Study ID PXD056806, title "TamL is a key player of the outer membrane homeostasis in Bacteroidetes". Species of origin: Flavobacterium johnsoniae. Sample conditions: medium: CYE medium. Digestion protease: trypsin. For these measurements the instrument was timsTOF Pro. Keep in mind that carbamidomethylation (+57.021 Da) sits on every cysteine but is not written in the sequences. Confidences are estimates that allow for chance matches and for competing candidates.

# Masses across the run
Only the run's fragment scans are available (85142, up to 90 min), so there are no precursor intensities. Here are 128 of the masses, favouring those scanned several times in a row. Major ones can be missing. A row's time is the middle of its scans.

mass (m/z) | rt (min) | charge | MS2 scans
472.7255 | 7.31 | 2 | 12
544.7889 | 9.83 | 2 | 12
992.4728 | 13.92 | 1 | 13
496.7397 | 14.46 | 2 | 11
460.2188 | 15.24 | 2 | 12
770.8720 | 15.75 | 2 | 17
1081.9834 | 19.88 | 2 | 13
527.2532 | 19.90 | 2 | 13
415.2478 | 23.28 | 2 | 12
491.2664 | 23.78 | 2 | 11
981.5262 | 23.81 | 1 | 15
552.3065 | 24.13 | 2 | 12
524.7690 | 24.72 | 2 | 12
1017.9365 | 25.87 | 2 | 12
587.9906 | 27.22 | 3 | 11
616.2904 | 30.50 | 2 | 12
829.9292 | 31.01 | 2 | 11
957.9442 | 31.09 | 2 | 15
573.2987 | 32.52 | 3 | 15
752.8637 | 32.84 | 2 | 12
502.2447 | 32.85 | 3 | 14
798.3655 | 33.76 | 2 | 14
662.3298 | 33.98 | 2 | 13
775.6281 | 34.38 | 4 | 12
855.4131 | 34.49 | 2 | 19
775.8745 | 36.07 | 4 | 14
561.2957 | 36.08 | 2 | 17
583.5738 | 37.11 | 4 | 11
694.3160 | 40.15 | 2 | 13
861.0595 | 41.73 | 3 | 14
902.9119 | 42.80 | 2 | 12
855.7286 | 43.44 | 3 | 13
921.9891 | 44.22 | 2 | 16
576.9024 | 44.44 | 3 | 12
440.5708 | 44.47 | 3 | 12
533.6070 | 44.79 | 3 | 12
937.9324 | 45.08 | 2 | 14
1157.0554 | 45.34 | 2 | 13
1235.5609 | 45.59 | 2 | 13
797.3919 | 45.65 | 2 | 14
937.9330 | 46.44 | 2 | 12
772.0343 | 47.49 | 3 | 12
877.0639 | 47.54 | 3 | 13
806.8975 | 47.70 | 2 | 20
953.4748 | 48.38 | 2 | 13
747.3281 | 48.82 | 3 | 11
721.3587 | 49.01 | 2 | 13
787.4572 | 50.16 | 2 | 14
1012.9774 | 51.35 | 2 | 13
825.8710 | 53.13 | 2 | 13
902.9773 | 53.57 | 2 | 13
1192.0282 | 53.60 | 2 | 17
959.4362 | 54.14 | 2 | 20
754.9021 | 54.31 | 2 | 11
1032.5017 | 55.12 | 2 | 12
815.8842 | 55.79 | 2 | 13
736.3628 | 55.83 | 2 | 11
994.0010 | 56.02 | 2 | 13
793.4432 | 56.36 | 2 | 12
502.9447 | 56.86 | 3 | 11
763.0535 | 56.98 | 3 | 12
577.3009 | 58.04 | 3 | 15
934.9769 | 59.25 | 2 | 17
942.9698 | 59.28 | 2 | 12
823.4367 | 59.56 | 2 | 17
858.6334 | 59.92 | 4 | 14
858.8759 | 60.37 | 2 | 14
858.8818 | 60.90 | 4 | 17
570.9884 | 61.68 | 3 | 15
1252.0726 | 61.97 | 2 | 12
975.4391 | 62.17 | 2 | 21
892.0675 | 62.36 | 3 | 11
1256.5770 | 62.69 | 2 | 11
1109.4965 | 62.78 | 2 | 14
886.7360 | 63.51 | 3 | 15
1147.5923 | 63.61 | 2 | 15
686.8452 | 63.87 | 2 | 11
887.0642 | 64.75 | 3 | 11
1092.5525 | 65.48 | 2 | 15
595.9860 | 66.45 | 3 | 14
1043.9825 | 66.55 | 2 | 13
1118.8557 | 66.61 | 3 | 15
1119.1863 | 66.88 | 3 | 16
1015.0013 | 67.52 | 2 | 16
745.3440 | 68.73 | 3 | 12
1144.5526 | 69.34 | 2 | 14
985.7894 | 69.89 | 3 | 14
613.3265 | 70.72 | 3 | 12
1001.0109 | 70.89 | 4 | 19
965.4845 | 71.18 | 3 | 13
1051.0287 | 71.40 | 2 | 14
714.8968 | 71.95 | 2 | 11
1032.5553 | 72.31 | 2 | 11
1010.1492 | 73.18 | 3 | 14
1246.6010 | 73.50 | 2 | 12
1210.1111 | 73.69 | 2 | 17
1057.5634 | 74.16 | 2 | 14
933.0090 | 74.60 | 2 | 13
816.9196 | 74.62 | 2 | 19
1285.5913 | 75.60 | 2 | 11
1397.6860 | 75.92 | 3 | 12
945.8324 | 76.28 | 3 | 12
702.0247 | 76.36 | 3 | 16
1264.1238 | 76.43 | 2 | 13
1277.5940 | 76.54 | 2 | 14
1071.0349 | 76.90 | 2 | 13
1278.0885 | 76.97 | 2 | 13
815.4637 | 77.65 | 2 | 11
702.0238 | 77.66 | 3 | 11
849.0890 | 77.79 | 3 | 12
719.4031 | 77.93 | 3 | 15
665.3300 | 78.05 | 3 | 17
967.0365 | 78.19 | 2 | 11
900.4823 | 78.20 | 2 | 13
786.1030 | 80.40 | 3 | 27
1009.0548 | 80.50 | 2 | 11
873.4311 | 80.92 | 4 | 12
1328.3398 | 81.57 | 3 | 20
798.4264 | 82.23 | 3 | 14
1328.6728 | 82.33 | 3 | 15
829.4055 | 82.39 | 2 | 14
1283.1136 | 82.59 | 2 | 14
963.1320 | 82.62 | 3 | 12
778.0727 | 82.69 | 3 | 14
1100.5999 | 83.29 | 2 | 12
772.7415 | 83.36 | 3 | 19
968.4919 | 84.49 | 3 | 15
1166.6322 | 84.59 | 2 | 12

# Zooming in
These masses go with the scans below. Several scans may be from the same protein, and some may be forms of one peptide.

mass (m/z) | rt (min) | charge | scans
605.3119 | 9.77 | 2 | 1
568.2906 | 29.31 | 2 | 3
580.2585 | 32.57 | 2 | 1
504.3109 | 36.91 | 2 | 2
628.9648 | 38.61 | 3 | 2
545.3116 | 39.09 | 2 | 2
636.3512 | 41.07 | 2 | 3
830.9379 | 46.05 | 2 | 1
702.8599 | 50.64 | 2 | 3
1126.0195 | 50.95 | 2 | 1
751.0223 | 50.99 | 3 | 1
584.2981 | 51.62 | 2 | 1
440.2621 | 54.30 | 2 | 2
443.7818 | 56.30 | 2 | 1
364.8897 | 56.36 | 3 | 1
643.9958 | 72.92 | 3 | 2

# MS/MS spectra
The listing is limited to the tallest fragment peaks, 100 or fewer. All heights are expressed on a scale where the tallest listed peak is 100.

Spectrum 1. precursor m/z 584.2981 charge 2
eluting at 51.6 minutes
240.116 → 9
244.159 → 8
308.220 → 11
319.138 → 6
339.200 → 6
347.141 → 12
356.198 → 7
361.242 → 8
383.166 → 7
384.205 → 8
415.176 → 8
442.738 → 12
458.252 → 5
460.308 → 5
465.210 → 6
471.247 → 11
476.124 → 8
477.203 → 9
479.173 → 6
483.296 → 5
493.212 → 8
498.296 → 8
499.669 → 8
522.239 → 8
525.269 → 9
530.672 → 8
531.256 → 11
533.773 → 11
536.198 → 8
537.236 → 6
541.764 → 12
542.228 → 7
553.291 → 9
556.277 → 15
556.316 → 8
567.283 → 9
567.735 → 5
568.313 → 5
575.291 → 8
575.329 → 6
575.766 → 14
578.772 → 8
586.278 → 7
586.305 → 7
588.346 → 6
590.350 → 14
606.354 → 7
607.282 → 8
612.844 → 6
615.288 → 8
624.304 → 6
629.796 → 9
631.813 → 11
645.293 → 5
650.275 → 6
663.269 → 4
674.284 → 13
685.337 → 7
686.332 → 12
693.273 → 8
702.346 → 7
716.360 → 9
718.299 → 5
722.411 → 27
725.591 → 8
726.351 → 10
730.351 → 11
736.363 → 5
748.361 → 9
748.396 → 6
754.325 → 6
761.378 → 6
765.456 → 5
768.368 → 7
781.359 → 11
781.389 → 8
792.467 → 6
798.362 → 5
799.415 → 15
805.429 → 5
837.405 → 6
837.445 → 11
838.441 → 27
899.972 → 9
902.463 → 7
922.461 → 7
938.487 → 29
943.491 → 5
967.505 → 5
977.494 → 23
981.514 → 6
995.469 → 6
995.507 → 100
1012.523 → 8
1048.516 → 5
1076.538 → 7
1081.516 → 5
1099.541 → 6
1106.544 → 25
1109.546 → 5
Match: TAGTDFDVLTK 0.99
Identified fragments: [(995.51, "y9"), (938.49, "y8"), (722.41, "y6"), (977.49, "y9-18"), (533.77, "y10^2"), (837.45, "y7"), (525.27, "y10-17^2"), (361.24, "y3"), (575.29, "p-18^2"), (575.33, "y5"), (460.31, "y4"), (1048.52, "y10-18")]

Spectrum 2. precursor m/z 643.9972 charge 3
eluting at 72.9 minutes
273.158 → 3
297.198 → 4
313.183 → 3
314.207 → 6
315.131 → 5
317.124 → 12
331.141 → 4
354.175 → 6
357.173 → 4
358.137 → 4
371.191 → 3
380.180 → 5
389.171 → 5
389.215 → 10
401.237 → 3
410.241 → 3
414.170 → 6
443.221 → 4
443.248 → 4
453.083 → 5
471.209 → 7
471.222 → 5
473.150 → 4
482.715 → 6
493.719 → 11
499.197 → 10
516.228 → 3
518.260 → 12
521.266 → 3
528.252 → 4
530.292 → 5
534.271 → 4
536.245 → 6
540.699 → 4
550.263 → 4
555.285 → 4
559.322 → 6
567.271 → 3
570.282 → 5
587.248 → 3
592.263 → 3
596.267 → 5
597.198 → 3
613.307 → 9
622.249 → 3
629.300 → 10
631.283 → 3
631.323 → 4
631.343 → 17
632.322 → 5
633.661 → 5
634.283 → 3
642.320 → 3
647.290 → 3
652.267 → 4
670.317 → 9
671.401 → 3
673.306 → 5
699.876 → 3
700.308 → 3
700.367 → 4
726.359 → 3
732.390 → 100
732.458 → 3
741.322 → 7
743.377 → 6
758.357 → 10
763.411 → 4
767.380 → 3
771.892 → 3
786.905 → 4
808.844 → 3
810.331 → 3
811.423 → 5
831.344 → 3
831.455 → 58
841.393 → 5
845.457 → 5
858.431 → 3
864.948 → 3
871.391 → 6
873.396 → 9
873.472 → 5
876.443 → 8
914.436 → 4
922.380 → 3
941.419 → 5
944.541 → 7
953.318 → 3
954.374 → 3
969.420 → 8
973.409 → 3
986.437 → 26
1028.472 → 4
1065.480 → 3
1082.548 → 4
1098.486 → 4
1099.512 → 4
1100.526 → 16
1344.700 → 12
Match: NAMAQIENNLVTIENQK 0.99
Identified fragments: [(732.39, "y6"), (831.46, "y7"), (986.44, "b9"), (631.34, "y5"), (518.26, "y4"), (317.12, "b3"), (499.20, "b5-17"), (389.22, "y3"), (629.30, "b6"), (758.36, "b7"), (969.42, "b9-17"), (741.32, "b7-17"), (944.54, "y8"), (314.21, "LVT internal"), (471.22, "IENN internal"), (331.14, "MAQ internal"), (358.14, "ENN internal"), (443.25, "VTIE internal"), (763.41, "y13-17^2"), (1099.51, "b10"), (516.23, "b5"), (371.19, "QIE internal")]

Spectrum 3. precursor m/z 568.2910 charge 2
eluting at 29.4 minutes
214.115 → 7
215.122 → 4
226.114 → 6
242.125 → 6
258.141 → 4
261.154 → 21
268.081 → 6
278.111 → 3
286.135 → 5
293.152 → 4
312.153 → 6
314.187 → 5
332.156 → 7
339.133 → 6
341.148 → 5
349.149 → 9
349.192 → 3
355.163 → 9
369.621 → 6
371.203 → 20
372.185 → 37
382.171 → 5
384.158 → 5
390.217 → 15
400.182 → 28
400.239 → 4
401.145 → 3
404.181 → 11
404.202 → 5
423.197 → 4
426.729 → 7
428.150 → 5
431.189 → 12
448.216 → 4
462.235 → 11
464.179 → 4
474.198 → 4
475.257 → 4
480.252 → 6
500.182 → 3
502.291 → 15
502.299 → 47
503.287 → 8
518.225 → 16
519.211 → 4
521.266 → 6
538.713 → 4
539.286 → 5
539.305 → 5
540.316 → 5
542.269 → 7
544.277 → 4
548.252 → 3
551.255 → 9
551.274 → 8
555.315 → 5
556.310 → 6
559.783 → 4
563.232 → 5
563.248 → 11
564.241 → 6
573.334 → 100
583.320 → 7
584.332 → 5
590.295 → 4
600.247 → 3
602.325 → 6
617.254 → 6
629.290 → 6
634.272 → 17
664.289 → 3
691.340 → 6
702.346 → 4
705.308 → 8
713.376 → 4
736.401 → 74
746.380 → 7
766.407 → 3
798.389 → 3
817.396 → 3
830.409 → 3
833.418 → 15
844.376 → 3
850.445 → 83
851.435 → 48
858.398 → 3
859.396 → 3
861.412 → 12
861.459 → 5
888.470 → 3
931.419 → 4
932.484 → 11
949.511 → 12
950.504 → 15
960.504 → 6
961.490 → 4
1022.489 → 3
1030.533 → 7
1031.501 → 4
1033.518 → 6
Match: DAVNYALQNK 0.99
Identified fragments: [(573.33, "y5"), (850.45, "y7"), (736.40, "y6"), (502.30, "y4"), (372.19, "y3-17"), (400.18, "b4"), (261.15, "y2"), (371.20, "y3-18"), (634.27, "b6"), (833.42, "y7-17"), (949.51, "y8"), (932.48, "y8-17"), (563.25, "b5"), (462.24, "NYAL internal"), (349.15, "NYA internal"), (617.25, "b6-17"), (556.31, "y5-17"), (382.17, "b4-18"), (286.14, "b3"), (258.14, "a3"), (475.26, "y8^2"), (448.22, "AVNY internal"), (559.78, "p-17^2"), (278.11, "NY internal"), (858.40, "b8-17"), (859.40, "b8-17 iso1")]

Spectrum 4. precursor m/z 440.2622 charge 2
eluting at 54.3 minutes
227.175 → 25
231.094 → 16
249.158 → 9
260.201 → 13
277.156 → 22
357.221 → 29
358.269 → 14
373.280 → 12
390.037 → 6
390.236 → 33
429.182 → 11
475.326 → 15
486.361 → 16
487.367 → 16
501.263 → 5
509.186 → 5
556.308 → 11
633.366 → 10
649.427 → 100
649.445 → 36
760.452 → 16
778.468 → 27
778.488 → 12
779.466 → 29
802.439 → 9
Match: TEYLLLK 0.99
Identified fragments: [(649.43, "y5"), (390.24, "YLL internal"), (778.47, "y6"), (227.18, "LL internal"), (277.16, "YL internal"), (486.36, "y4"), (231.09, "b2"), (760.45, "y6-18"), (260.20, "y2"), (373.28, "y3"), (249.16, "YL-28 internal")]

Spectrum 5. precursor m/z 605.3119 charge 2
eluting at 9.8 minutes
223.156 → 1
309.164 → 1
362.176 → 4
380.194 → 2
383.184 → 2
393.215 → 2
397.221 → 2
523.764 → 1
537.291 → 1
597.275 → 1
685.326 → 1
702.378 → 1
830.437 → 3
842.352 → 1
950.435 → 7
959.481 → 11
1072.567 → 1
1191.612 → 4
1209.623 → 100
Match: none found

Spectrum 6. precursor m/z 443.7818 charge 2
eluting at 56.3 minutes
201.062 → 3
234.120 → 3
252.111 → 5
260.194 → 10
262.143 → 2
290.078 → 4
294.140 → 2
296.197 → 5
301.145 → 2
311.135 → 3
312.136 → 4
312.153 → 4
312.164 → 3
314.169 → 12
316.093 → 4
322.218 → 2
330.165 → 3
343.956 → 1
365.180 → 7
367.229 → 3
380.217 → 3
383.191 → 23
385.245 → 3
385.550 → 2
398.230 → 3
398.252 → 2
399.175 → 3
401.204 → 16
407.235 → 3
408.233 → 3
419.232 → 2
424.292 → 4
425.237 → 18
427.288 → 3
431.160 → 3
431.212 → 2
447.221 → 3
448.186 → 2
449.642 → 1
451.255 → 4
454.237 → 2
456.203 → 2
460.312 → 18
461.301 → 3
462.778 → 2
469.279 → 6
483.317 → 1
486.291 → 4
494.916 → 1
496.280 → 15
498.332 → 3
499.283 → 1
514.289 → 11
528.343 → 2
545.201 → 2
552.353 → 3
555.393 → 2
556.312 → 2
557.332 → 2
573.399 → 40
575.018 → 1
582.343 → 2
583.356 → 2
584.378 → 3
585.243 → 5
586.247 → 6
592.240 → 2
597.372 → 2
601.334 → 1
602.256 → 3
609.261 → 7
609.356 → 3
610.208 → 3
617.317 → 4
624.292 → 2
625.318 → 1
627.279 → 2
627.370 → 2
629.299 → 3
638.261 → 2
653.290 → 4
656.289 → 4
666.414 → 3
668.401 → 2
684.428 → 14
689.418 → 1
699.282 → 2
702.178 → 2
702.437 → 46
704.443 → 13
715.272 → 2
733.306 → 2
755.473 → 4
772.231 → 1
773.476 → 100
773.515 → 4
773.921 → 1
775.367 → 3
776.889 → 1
Match: IAEISLIK 0.99
Identified fragments: [(773.48, "y7"), (702.44, "y6"), (573.40, "y5"), (460.31, "y4"), (401.20, "AEIS internal"), (496.28, "b5-18"), (684.43, "y6-18"), (314.17, "b3"), (514.29, "b5"), (260.19, "y2"), (755.47, "y7-18"), (486.29, "a5"), (312.15, "EIS-18 internal"), (609.36, "b6-18"), (330.17, "EIS internal"), (427.29, "ISLI internal"), (555.39, "y5-18"), (627.37, "b6")]

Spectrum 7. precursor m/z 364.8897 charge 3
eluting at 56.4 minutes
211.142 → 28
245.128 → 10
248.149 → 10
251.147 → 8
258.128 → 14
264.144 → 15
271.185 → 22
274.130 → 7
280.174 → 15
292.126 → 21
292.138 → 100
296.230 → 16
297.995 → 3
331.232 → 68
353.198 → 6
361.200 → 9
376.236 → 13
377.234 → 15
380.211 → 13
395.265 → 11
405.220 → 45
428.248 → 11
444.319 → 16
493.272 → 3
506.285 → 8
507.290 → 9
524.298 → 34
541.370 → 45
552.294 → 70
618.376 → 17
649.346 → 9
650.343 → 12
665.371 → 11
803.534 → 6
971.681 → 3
Match: PGHIFPLIAK 0.85
Identified fragments: [(292.14, "b3"), (552.29, "b5"), (331.23, "y3"), (405.22, "b4"), (541.37, "y5"), (524.30, "a5"), (211.14, "PL internal"), (271.19, "y5^2"), (444.32, "y4"), (264.14, "a3"), (395.27, "PLIA internal"), (245.13, "FP internal"), (649.35, "b6"), (274.13, "b3-18")]

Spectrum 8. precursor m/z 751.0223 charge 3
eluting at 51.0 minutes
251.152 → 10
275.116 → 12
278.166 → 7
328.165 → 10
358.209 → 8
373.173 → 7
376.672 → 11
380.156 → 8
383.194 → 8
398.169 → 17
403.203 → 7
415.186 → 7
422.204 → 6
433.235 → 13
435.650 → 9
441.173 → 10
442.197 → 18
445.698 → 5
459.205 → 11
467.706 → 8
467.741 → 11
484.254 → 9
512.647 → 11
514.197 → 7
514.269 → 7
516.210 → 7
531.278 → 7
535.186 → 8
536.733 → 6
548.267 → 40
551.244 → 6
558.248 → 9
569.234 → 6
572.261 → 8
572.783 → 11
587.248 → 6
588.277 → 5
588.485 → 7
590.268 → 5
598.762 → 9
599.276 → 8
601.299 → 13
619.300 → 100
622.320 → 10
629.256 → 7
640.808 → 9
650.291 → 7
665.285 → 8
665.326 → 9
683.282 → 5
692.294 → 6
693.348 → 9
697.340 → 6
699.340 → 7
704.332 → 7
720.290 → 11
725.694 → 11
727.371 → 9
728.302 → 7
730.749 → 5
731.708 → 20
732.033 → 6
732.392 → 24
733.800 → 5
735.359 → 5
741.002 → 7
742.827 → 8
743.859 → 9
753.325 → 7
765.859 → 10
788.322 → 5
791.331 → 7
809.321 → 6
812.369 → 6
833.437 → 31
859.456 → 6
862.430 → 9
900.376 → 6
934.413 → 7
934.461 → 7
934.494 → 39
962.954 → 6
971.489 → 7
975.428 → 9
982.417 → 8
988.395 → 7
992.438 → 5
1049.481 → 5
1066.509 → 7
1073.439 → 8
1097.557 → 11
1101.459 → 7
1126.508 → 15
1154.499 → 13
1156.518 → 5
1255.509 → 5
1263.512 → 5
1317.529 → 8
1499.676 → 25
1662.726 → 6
Match: NNVSSTTTEGYYTTLADAQSK 0.99
Identified fragments: [(619.30, "y6"), (548.27, "y5"), (934.49, "y9"), (833.44, "y8"), (732.39, "y7"), (398.17, "b4-17"), (1126.51, "a11"), (601.30, "y6-18"), (433.24, "y4"), (1154.50, "b11"), (467.74, "y9^2"), (1097.56, "y10"), (765.86, "y14-17^2"), (328.17, "b3"), (415.19, "b4"), (934.41, "b9"), (704.33, "b7")]

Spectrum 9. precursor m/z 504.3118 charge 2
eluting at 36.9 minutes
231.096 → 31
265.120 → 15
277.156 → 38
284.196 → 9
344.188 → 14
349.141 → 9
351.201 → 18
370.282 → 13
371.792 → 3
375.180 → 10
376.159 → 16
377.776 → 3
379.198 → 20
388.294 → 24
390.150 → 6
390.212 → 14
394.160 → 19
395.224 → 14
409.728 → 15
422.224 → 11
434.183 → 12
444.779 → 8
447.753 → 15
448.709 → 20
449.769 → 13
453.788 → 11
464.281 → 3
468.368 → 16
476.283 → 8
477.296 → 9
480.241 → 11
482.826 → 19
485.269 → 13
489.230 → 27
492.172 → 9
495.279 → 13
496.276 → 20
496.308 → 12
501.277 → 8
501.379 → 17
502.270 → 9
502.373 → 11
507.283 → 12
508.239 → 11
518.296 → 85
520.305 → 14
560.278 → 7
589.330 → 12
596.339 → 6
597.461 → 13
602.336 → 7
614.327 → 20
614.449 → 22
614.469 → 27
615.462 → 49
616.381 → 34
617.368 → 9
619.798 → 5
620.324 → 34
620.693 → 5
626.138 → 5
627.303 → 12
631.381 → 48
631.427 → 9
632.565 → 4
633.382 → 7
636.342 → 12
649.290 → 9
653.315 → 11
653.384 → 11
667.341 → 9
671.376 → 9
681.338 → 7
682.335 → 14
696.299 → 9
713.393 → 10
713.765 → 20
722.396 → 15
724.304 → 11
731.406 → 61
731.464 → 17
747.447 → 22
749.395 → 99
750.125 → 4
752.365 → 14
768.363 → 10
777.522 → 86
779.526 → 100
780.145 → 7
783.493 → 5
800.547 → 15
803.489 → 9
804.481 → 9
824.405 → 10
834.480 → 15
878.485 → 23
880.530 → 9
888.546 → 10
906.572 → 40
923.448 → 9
Against scan 4, this peptide measures about 128.10 Da heavier. The peaks in common include scan 4's b2. Moved by the same mass: scan 4's y2 to 388.29 (y3 here), y3 to 501.38 (y4 here), y4 to 614.47 (y5 here), y5 to 777.52 (y6 here), y6 to 906.57 (y7 here).
Match: TEYLLLKK 0.99
Identified fragments: [(777.52, "y6"), (906.57, "y7"), (620.32, "b5"), (231.10, "b2"), (489.23, "b4-18"), (614.47, "y5"), (388.29, "y3"), (394.16, "b3"), (501.38, "y4"), (370.28, "y3-18"), (453.79, "y7^2"), (888.55, "y7-18"), (444.78, "y7-18^2")]

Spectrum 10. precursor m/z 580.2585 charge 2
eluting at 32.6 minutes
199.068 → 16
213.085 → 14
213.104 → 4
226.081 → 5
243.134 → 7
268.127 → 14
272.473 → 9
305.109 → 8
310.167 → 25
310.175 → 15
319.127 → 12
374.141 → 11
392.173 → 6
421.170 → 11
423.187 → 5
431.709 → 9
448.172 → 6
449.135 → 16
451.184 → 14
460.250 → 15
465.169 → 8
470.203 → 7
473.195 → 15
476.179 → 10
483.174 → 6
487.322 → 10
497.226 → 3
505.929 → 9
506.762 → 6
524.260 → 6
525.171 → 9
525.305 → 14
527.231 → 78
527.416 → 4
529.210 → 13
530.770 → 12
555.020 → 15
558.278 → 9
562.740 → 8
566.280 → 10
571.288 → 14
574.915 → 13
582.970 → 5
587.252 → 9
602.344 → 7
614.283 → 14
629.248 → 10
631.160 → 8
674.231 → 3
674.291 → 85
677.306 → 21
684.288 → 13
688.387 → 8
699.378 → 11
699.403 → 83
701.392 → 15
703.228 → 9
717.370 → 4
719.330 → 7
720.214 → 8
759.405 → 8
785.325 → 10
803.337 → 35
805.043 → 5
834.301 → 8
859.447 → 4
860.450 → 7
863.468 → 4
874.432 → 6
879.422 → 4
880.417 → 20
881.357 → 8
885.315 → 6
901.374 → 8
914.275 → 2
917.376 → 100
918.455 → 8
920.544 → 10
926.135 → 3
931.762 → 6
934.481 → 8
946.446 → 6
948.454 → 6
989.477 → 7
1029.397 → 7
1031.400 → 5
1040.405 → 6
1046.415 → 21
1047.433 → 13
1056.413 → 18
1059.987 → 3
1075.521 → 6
Match: LENEFGCYK 0.99
Identified fragments: [(917.38, "y7"), (674.29, "y5"), (527.23, "y4"), (803.34, "y6"), (1046.42, "y8"), (310.18, "y2"), (785.33, "y6-18"), (243.13, "b2"), (1029.40, "y8-17"), (470.20, "y3")]

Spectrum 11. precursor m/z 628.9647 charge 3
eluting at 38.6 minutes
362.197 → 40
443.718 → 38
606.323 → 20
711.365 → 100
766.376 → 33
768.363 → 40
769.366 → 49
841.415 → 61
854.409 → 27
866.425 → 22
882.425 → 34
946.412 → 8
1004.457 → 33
Match: VSHVVMDNYEGSYSAVK 0.60
Identified fragments: [(711.37, "y7"), (768.36, "b7"), (882.43, "b8")]

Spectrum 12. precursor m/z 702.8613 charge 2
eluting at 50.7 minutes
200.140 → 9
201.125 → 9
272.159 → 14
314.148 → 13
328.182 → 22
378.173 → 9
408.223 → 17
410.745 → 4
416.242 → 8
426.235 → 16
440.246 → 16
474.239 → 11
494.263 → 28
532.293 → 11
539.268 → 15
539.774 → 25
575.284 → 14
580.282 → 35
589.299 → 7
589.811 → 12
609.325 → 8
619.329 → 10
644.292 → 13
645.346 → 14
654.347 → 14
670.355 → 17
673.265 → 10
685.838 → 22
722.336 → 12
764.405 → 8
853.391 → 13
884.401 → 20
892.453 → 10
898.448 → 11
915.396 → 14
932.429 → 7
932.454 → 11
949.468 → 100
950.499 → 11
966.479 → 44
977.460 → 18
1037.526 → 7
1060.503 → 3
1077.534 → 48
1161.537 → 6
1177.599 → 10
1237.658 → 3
Match: DIVQGQFDNGLAK 0.90
Identified fragments: [(949.47, "y9"), (1077.53, "y10"), (580.28, "y11-17^2"), (328.18, "b3"), (539.27, "y10^2"), (645.35, "y12^2"), (314.15, "QGQ internal"), (932.45, "y9-17"), (892.45, "y8"), (200.14, "y2-18"), (201.13, "a2"), (764.41, "y7"), (1060.50, "y10-17")]

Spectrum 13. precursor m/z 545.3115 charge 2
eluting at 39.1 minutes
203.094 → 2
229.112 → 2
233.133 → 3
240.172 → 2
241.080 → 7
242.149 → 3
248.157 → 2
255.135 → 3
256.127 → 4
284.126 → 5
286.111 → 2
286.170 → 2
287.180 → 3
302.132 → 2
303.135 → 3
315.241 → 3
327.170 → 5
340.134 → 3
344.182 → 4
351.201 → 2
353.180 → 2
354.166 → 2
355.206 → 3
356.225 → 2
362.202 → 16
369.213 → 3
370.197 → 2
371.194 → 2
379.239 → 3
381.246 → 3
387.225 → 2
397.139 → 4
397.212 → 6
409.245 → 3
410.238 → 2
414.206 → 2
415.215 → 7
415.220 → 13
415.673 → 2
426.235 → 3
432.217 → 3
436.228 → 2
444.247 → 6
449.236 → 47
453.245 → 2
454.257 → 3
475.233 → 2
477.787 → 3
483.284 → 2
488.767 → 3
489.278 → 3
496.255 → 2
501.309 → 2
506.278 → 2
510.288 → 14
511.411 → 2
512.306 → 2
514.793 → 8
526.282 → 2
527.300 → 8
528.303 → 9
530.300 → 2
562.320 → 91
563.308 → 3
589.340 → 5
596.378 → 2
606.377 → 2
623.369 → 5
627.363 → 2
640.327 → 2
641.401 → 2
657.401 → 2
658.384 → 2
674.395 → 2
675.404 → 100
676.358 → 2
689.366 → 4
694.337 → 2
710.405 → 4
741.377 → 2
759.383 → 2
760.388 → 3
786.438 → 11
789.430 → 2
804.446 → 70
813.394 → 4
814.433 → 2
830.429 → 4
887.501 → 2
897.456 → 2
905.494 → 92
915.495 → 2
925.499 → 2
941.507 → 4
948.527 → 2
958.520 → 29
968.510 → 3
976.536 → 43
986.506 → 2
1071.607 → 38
Match: LATEILSNTK 0.99
Identified fragments: [(675.40, "y6"), (905.49, "y8"), (562.32, "y5"), (804.45, "y7"), (449.24, "y4"), (976.54, "y9"), (958.52, "y9-18"), (362.20, "y3"), (510.29, "b5-18"), (415.22, "b4"), (786.44, "y7-18"), (528.30, "b5"), (397.21, "b4-18"), (444.25, "y8-18^2"), (623.37, "b6-18"), (344.18, "TEI internal"), (710.41, "b7-18"), (488.77, "y9^2"), (248.16, "y2"), (657.40, "y6-18"), (658.38, "y6-17"), (925.50, "b9-18"), (387.23, "a4"), (453.25, "y8^2")]

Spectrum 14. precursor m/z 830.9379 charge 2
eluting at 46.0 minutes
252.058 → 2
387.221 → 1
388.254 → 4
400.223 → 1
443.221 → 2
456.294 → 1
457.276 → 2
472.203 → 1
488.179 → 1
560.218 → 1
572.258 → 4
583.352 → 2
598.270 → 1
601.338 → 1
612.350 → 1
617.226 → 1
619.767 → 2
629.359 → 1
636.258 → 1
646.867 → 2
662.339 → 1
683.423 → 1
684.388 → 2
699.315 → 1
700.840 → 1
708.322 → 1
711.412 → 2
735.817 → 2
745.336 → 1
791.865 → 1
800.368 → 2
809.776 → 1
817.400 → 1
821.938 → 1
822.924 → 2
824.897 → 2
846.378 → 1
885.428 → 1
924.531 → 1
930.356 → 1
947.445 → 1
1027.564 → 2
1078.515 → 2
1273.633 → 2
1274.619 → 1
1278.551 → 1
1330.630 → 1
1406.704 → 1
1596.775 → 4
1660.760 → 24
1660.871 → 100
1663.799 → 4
Match: VRDIVQGQFDN[+0.9840]GLAK 0.55
Identified fragments: [(388.25, "y4"), (711.41, "b6"), (583.35, "b5"), (1078.52, "y10"), (1330.63, "b12")]

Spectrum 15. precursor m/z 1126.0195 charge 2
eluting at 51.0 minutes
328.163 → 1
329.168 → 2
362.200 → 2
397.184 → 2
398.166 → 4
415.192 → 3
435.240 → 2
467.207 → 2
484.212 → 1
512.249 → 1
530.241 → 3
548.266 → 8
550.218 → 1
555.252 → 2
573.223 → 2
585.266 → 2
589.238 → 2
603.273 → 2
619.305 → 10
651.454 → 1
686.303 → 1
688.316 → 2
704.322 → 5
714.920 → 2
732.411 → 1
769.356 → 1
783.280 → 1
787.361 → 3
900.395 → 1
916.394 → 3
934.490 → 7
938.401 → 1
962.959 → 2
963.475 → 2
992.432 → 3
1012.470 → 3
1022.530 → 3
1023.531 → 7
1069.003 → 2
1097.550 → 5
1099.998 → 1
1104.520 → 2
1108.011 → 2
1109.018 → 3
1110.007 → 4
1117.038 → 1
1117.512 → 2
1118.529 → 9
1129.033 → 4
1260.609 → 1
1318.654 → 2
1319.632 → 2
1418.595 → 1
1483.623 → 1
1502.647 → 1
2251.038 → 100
Same neutral mass as scan 8, at another charge and at about the same time. Recurring here: scan 8's b3, b4, b7, y5, y6, y9 and y10.
Match: NNVSSTTTEGYYTTLADAQSK 0.99
Identified fragments: [(2251.04, "p"), (619.31, "y6"), (548.27, "y5"), (934.49, "y9"), (704.32, "b7"), (1097.55, "y10"), (398.17, "b4-17"), (916.39, "b9-18"), (787.36, "b8-18"), (415.19, "b4"), (1117.51, "p-17^2"), (397.18, "b4-18"), (585.27, "b6-18"), (362.20, "y3"), (603.27, "b6"), (1069.00, "y20^2"), (484.21, "b5-18"), (1502.65, "b14-17"), (686.30, "b7-18"), (328.16, "b3"), (1260.61, "y11"), (1418.60, "b13")]

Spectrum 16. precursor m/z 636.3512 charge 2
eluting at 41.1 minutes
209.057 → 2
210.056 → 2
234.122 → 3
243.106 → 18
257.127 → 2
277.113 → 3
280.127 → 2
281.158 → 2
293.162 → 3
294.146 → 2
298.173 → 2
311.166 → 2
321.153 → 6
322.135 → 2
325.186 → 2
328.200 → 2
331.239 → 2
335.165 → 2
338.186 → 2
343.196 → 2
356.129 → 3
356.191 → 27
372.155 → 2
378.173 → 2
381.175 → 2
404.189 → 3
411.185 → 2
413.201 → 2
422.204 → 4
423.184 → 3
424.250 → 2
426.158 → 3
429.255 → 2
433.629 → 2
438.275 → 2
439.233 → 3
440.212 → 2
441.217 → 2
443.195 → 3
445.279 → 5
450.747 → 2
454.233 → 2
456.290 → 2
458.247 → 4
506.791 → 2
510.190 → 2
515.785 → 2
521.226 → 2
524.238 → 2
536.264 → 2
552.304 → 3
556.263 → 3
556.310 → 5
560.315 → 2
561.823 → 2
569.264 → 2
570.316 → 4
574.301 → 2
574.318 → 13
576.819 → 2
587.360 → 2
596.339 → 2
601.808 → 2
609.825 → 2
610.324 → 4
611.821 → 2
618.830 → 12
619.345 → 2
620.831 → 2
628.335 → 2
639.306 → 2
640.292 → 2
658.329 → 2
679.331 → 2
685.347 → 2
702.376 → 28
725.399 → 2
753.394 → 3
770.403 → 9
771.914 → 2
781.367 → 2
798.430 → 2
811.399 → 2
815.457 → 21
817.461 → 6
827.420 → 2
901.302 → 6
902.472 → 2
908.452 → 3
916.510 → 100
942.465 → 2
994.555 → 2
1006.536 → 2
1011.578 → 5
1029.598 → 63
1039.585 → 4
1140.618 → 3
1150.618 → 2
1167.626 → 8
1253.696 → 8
Match: NQITLQENALK 0.99
Identified fragments: [(916.51, "y8"), (1029.60, "y9"), (702.38, "y6"), (356.19, "b3"), (815.46, "y7"), (243.11, "b2"), (574.32, "y5"), (1011.58, "y9-18"), (556.31, "y5-18"), (445.28, "y4"), (570.32, "b5"), (1140.62, "y10-17"), (439.23, "b4-18"), (552.30, "b5-18"), (798.43, "y7-17"), (325.19, "QIT-18 internal"), (685.35, "y6-17"), (338.19, "b3-18"), (827.42, "b7"), (440.21, "b4-17"), (506.79, "y9-17^2"), (331.24, "y3"), (328.20, "a3"), (343.20, "QIT internal")]

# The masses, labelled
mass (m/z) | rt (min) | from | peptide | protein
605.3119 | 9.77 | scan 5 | no label | -
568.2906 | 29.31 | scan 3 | DAVNYALQNK | Outer membrane protein TolC (A0A1M5H402)
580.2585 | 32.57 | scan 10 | LENEFGCYK | T9SS type B sorting domain-containing protein (A5FA40)
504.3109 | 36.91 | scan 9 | TEYLLLKK | Outer membrane protein TolC (A0A1M5H402)
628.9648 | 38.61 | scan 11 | VSHVVMDNYEGSYSAVK (uncertain) | Transcriptional regulator, LacI family (A5FGE3), if the peptide is right
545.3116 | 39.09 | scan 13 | LATEILSNTK | Outer membrane protein TolC (A0A1M5H402)
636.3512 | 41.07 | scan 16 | NQITLQENALK | Outer membrane protein TolC (A0A1M5H402)
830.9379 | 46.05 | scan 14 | VRDIVQGQFDN[+0.9840]GLAK (uncertain) | Outer membrane protein TolC (A0A1M5H402), if the peptide is right
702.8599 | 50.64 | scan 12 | DIVQGQFDNGLAK | Outer membrane protein TolC (A0A1M5H402)
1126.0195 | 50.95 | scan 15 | NNVSSTTTEGYYTTLADAQSK | T9SS type B sorting domain-containing protein (A5FA40)
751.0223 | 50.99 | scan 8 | NNVSSTTTEGYYTTLADAQSK | T9SS type B sorting domain-containing protein (A5FA40)
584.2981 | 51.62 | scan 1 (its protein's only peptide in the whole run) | TAGTDFDVLTK | DUF4007 domain-containing protein (A5FFI8) (rests on one peptide)
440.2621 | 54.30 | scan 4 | TEYLLLK | Outer membrane protein TolC (A0A1M5H402)
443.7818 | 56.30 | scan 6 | IAEISLIK | Outer membrane protein TolC (A0A1M5H402)
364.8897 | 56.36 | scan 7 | PGHIFPLIAK | -
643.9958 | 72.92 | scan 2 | NAMAQIENNLVTIENQK | Outer membrane protein TolC (A0A1M5H402)

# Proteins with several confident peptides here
- Scans 2, 3, 4, 6, 9, 12, 13 and 16: 8 peptides of Outer membrane protein TolC (SAMN05444388_101684, A0A1M5H402). These scans cover residues 27-36, 176-188, 211-221, 256-263, 361-377, 382-391 and 427-434 of its 444 residues. Scan 14 may belong here too.
- Scans 8, 10 and 15: 2 peptides of T9SS type B sorting domain-containing protein (Fjoh_4934, A5FA40). These scans cover residues 389-409 and 432-440 of its 774 residues.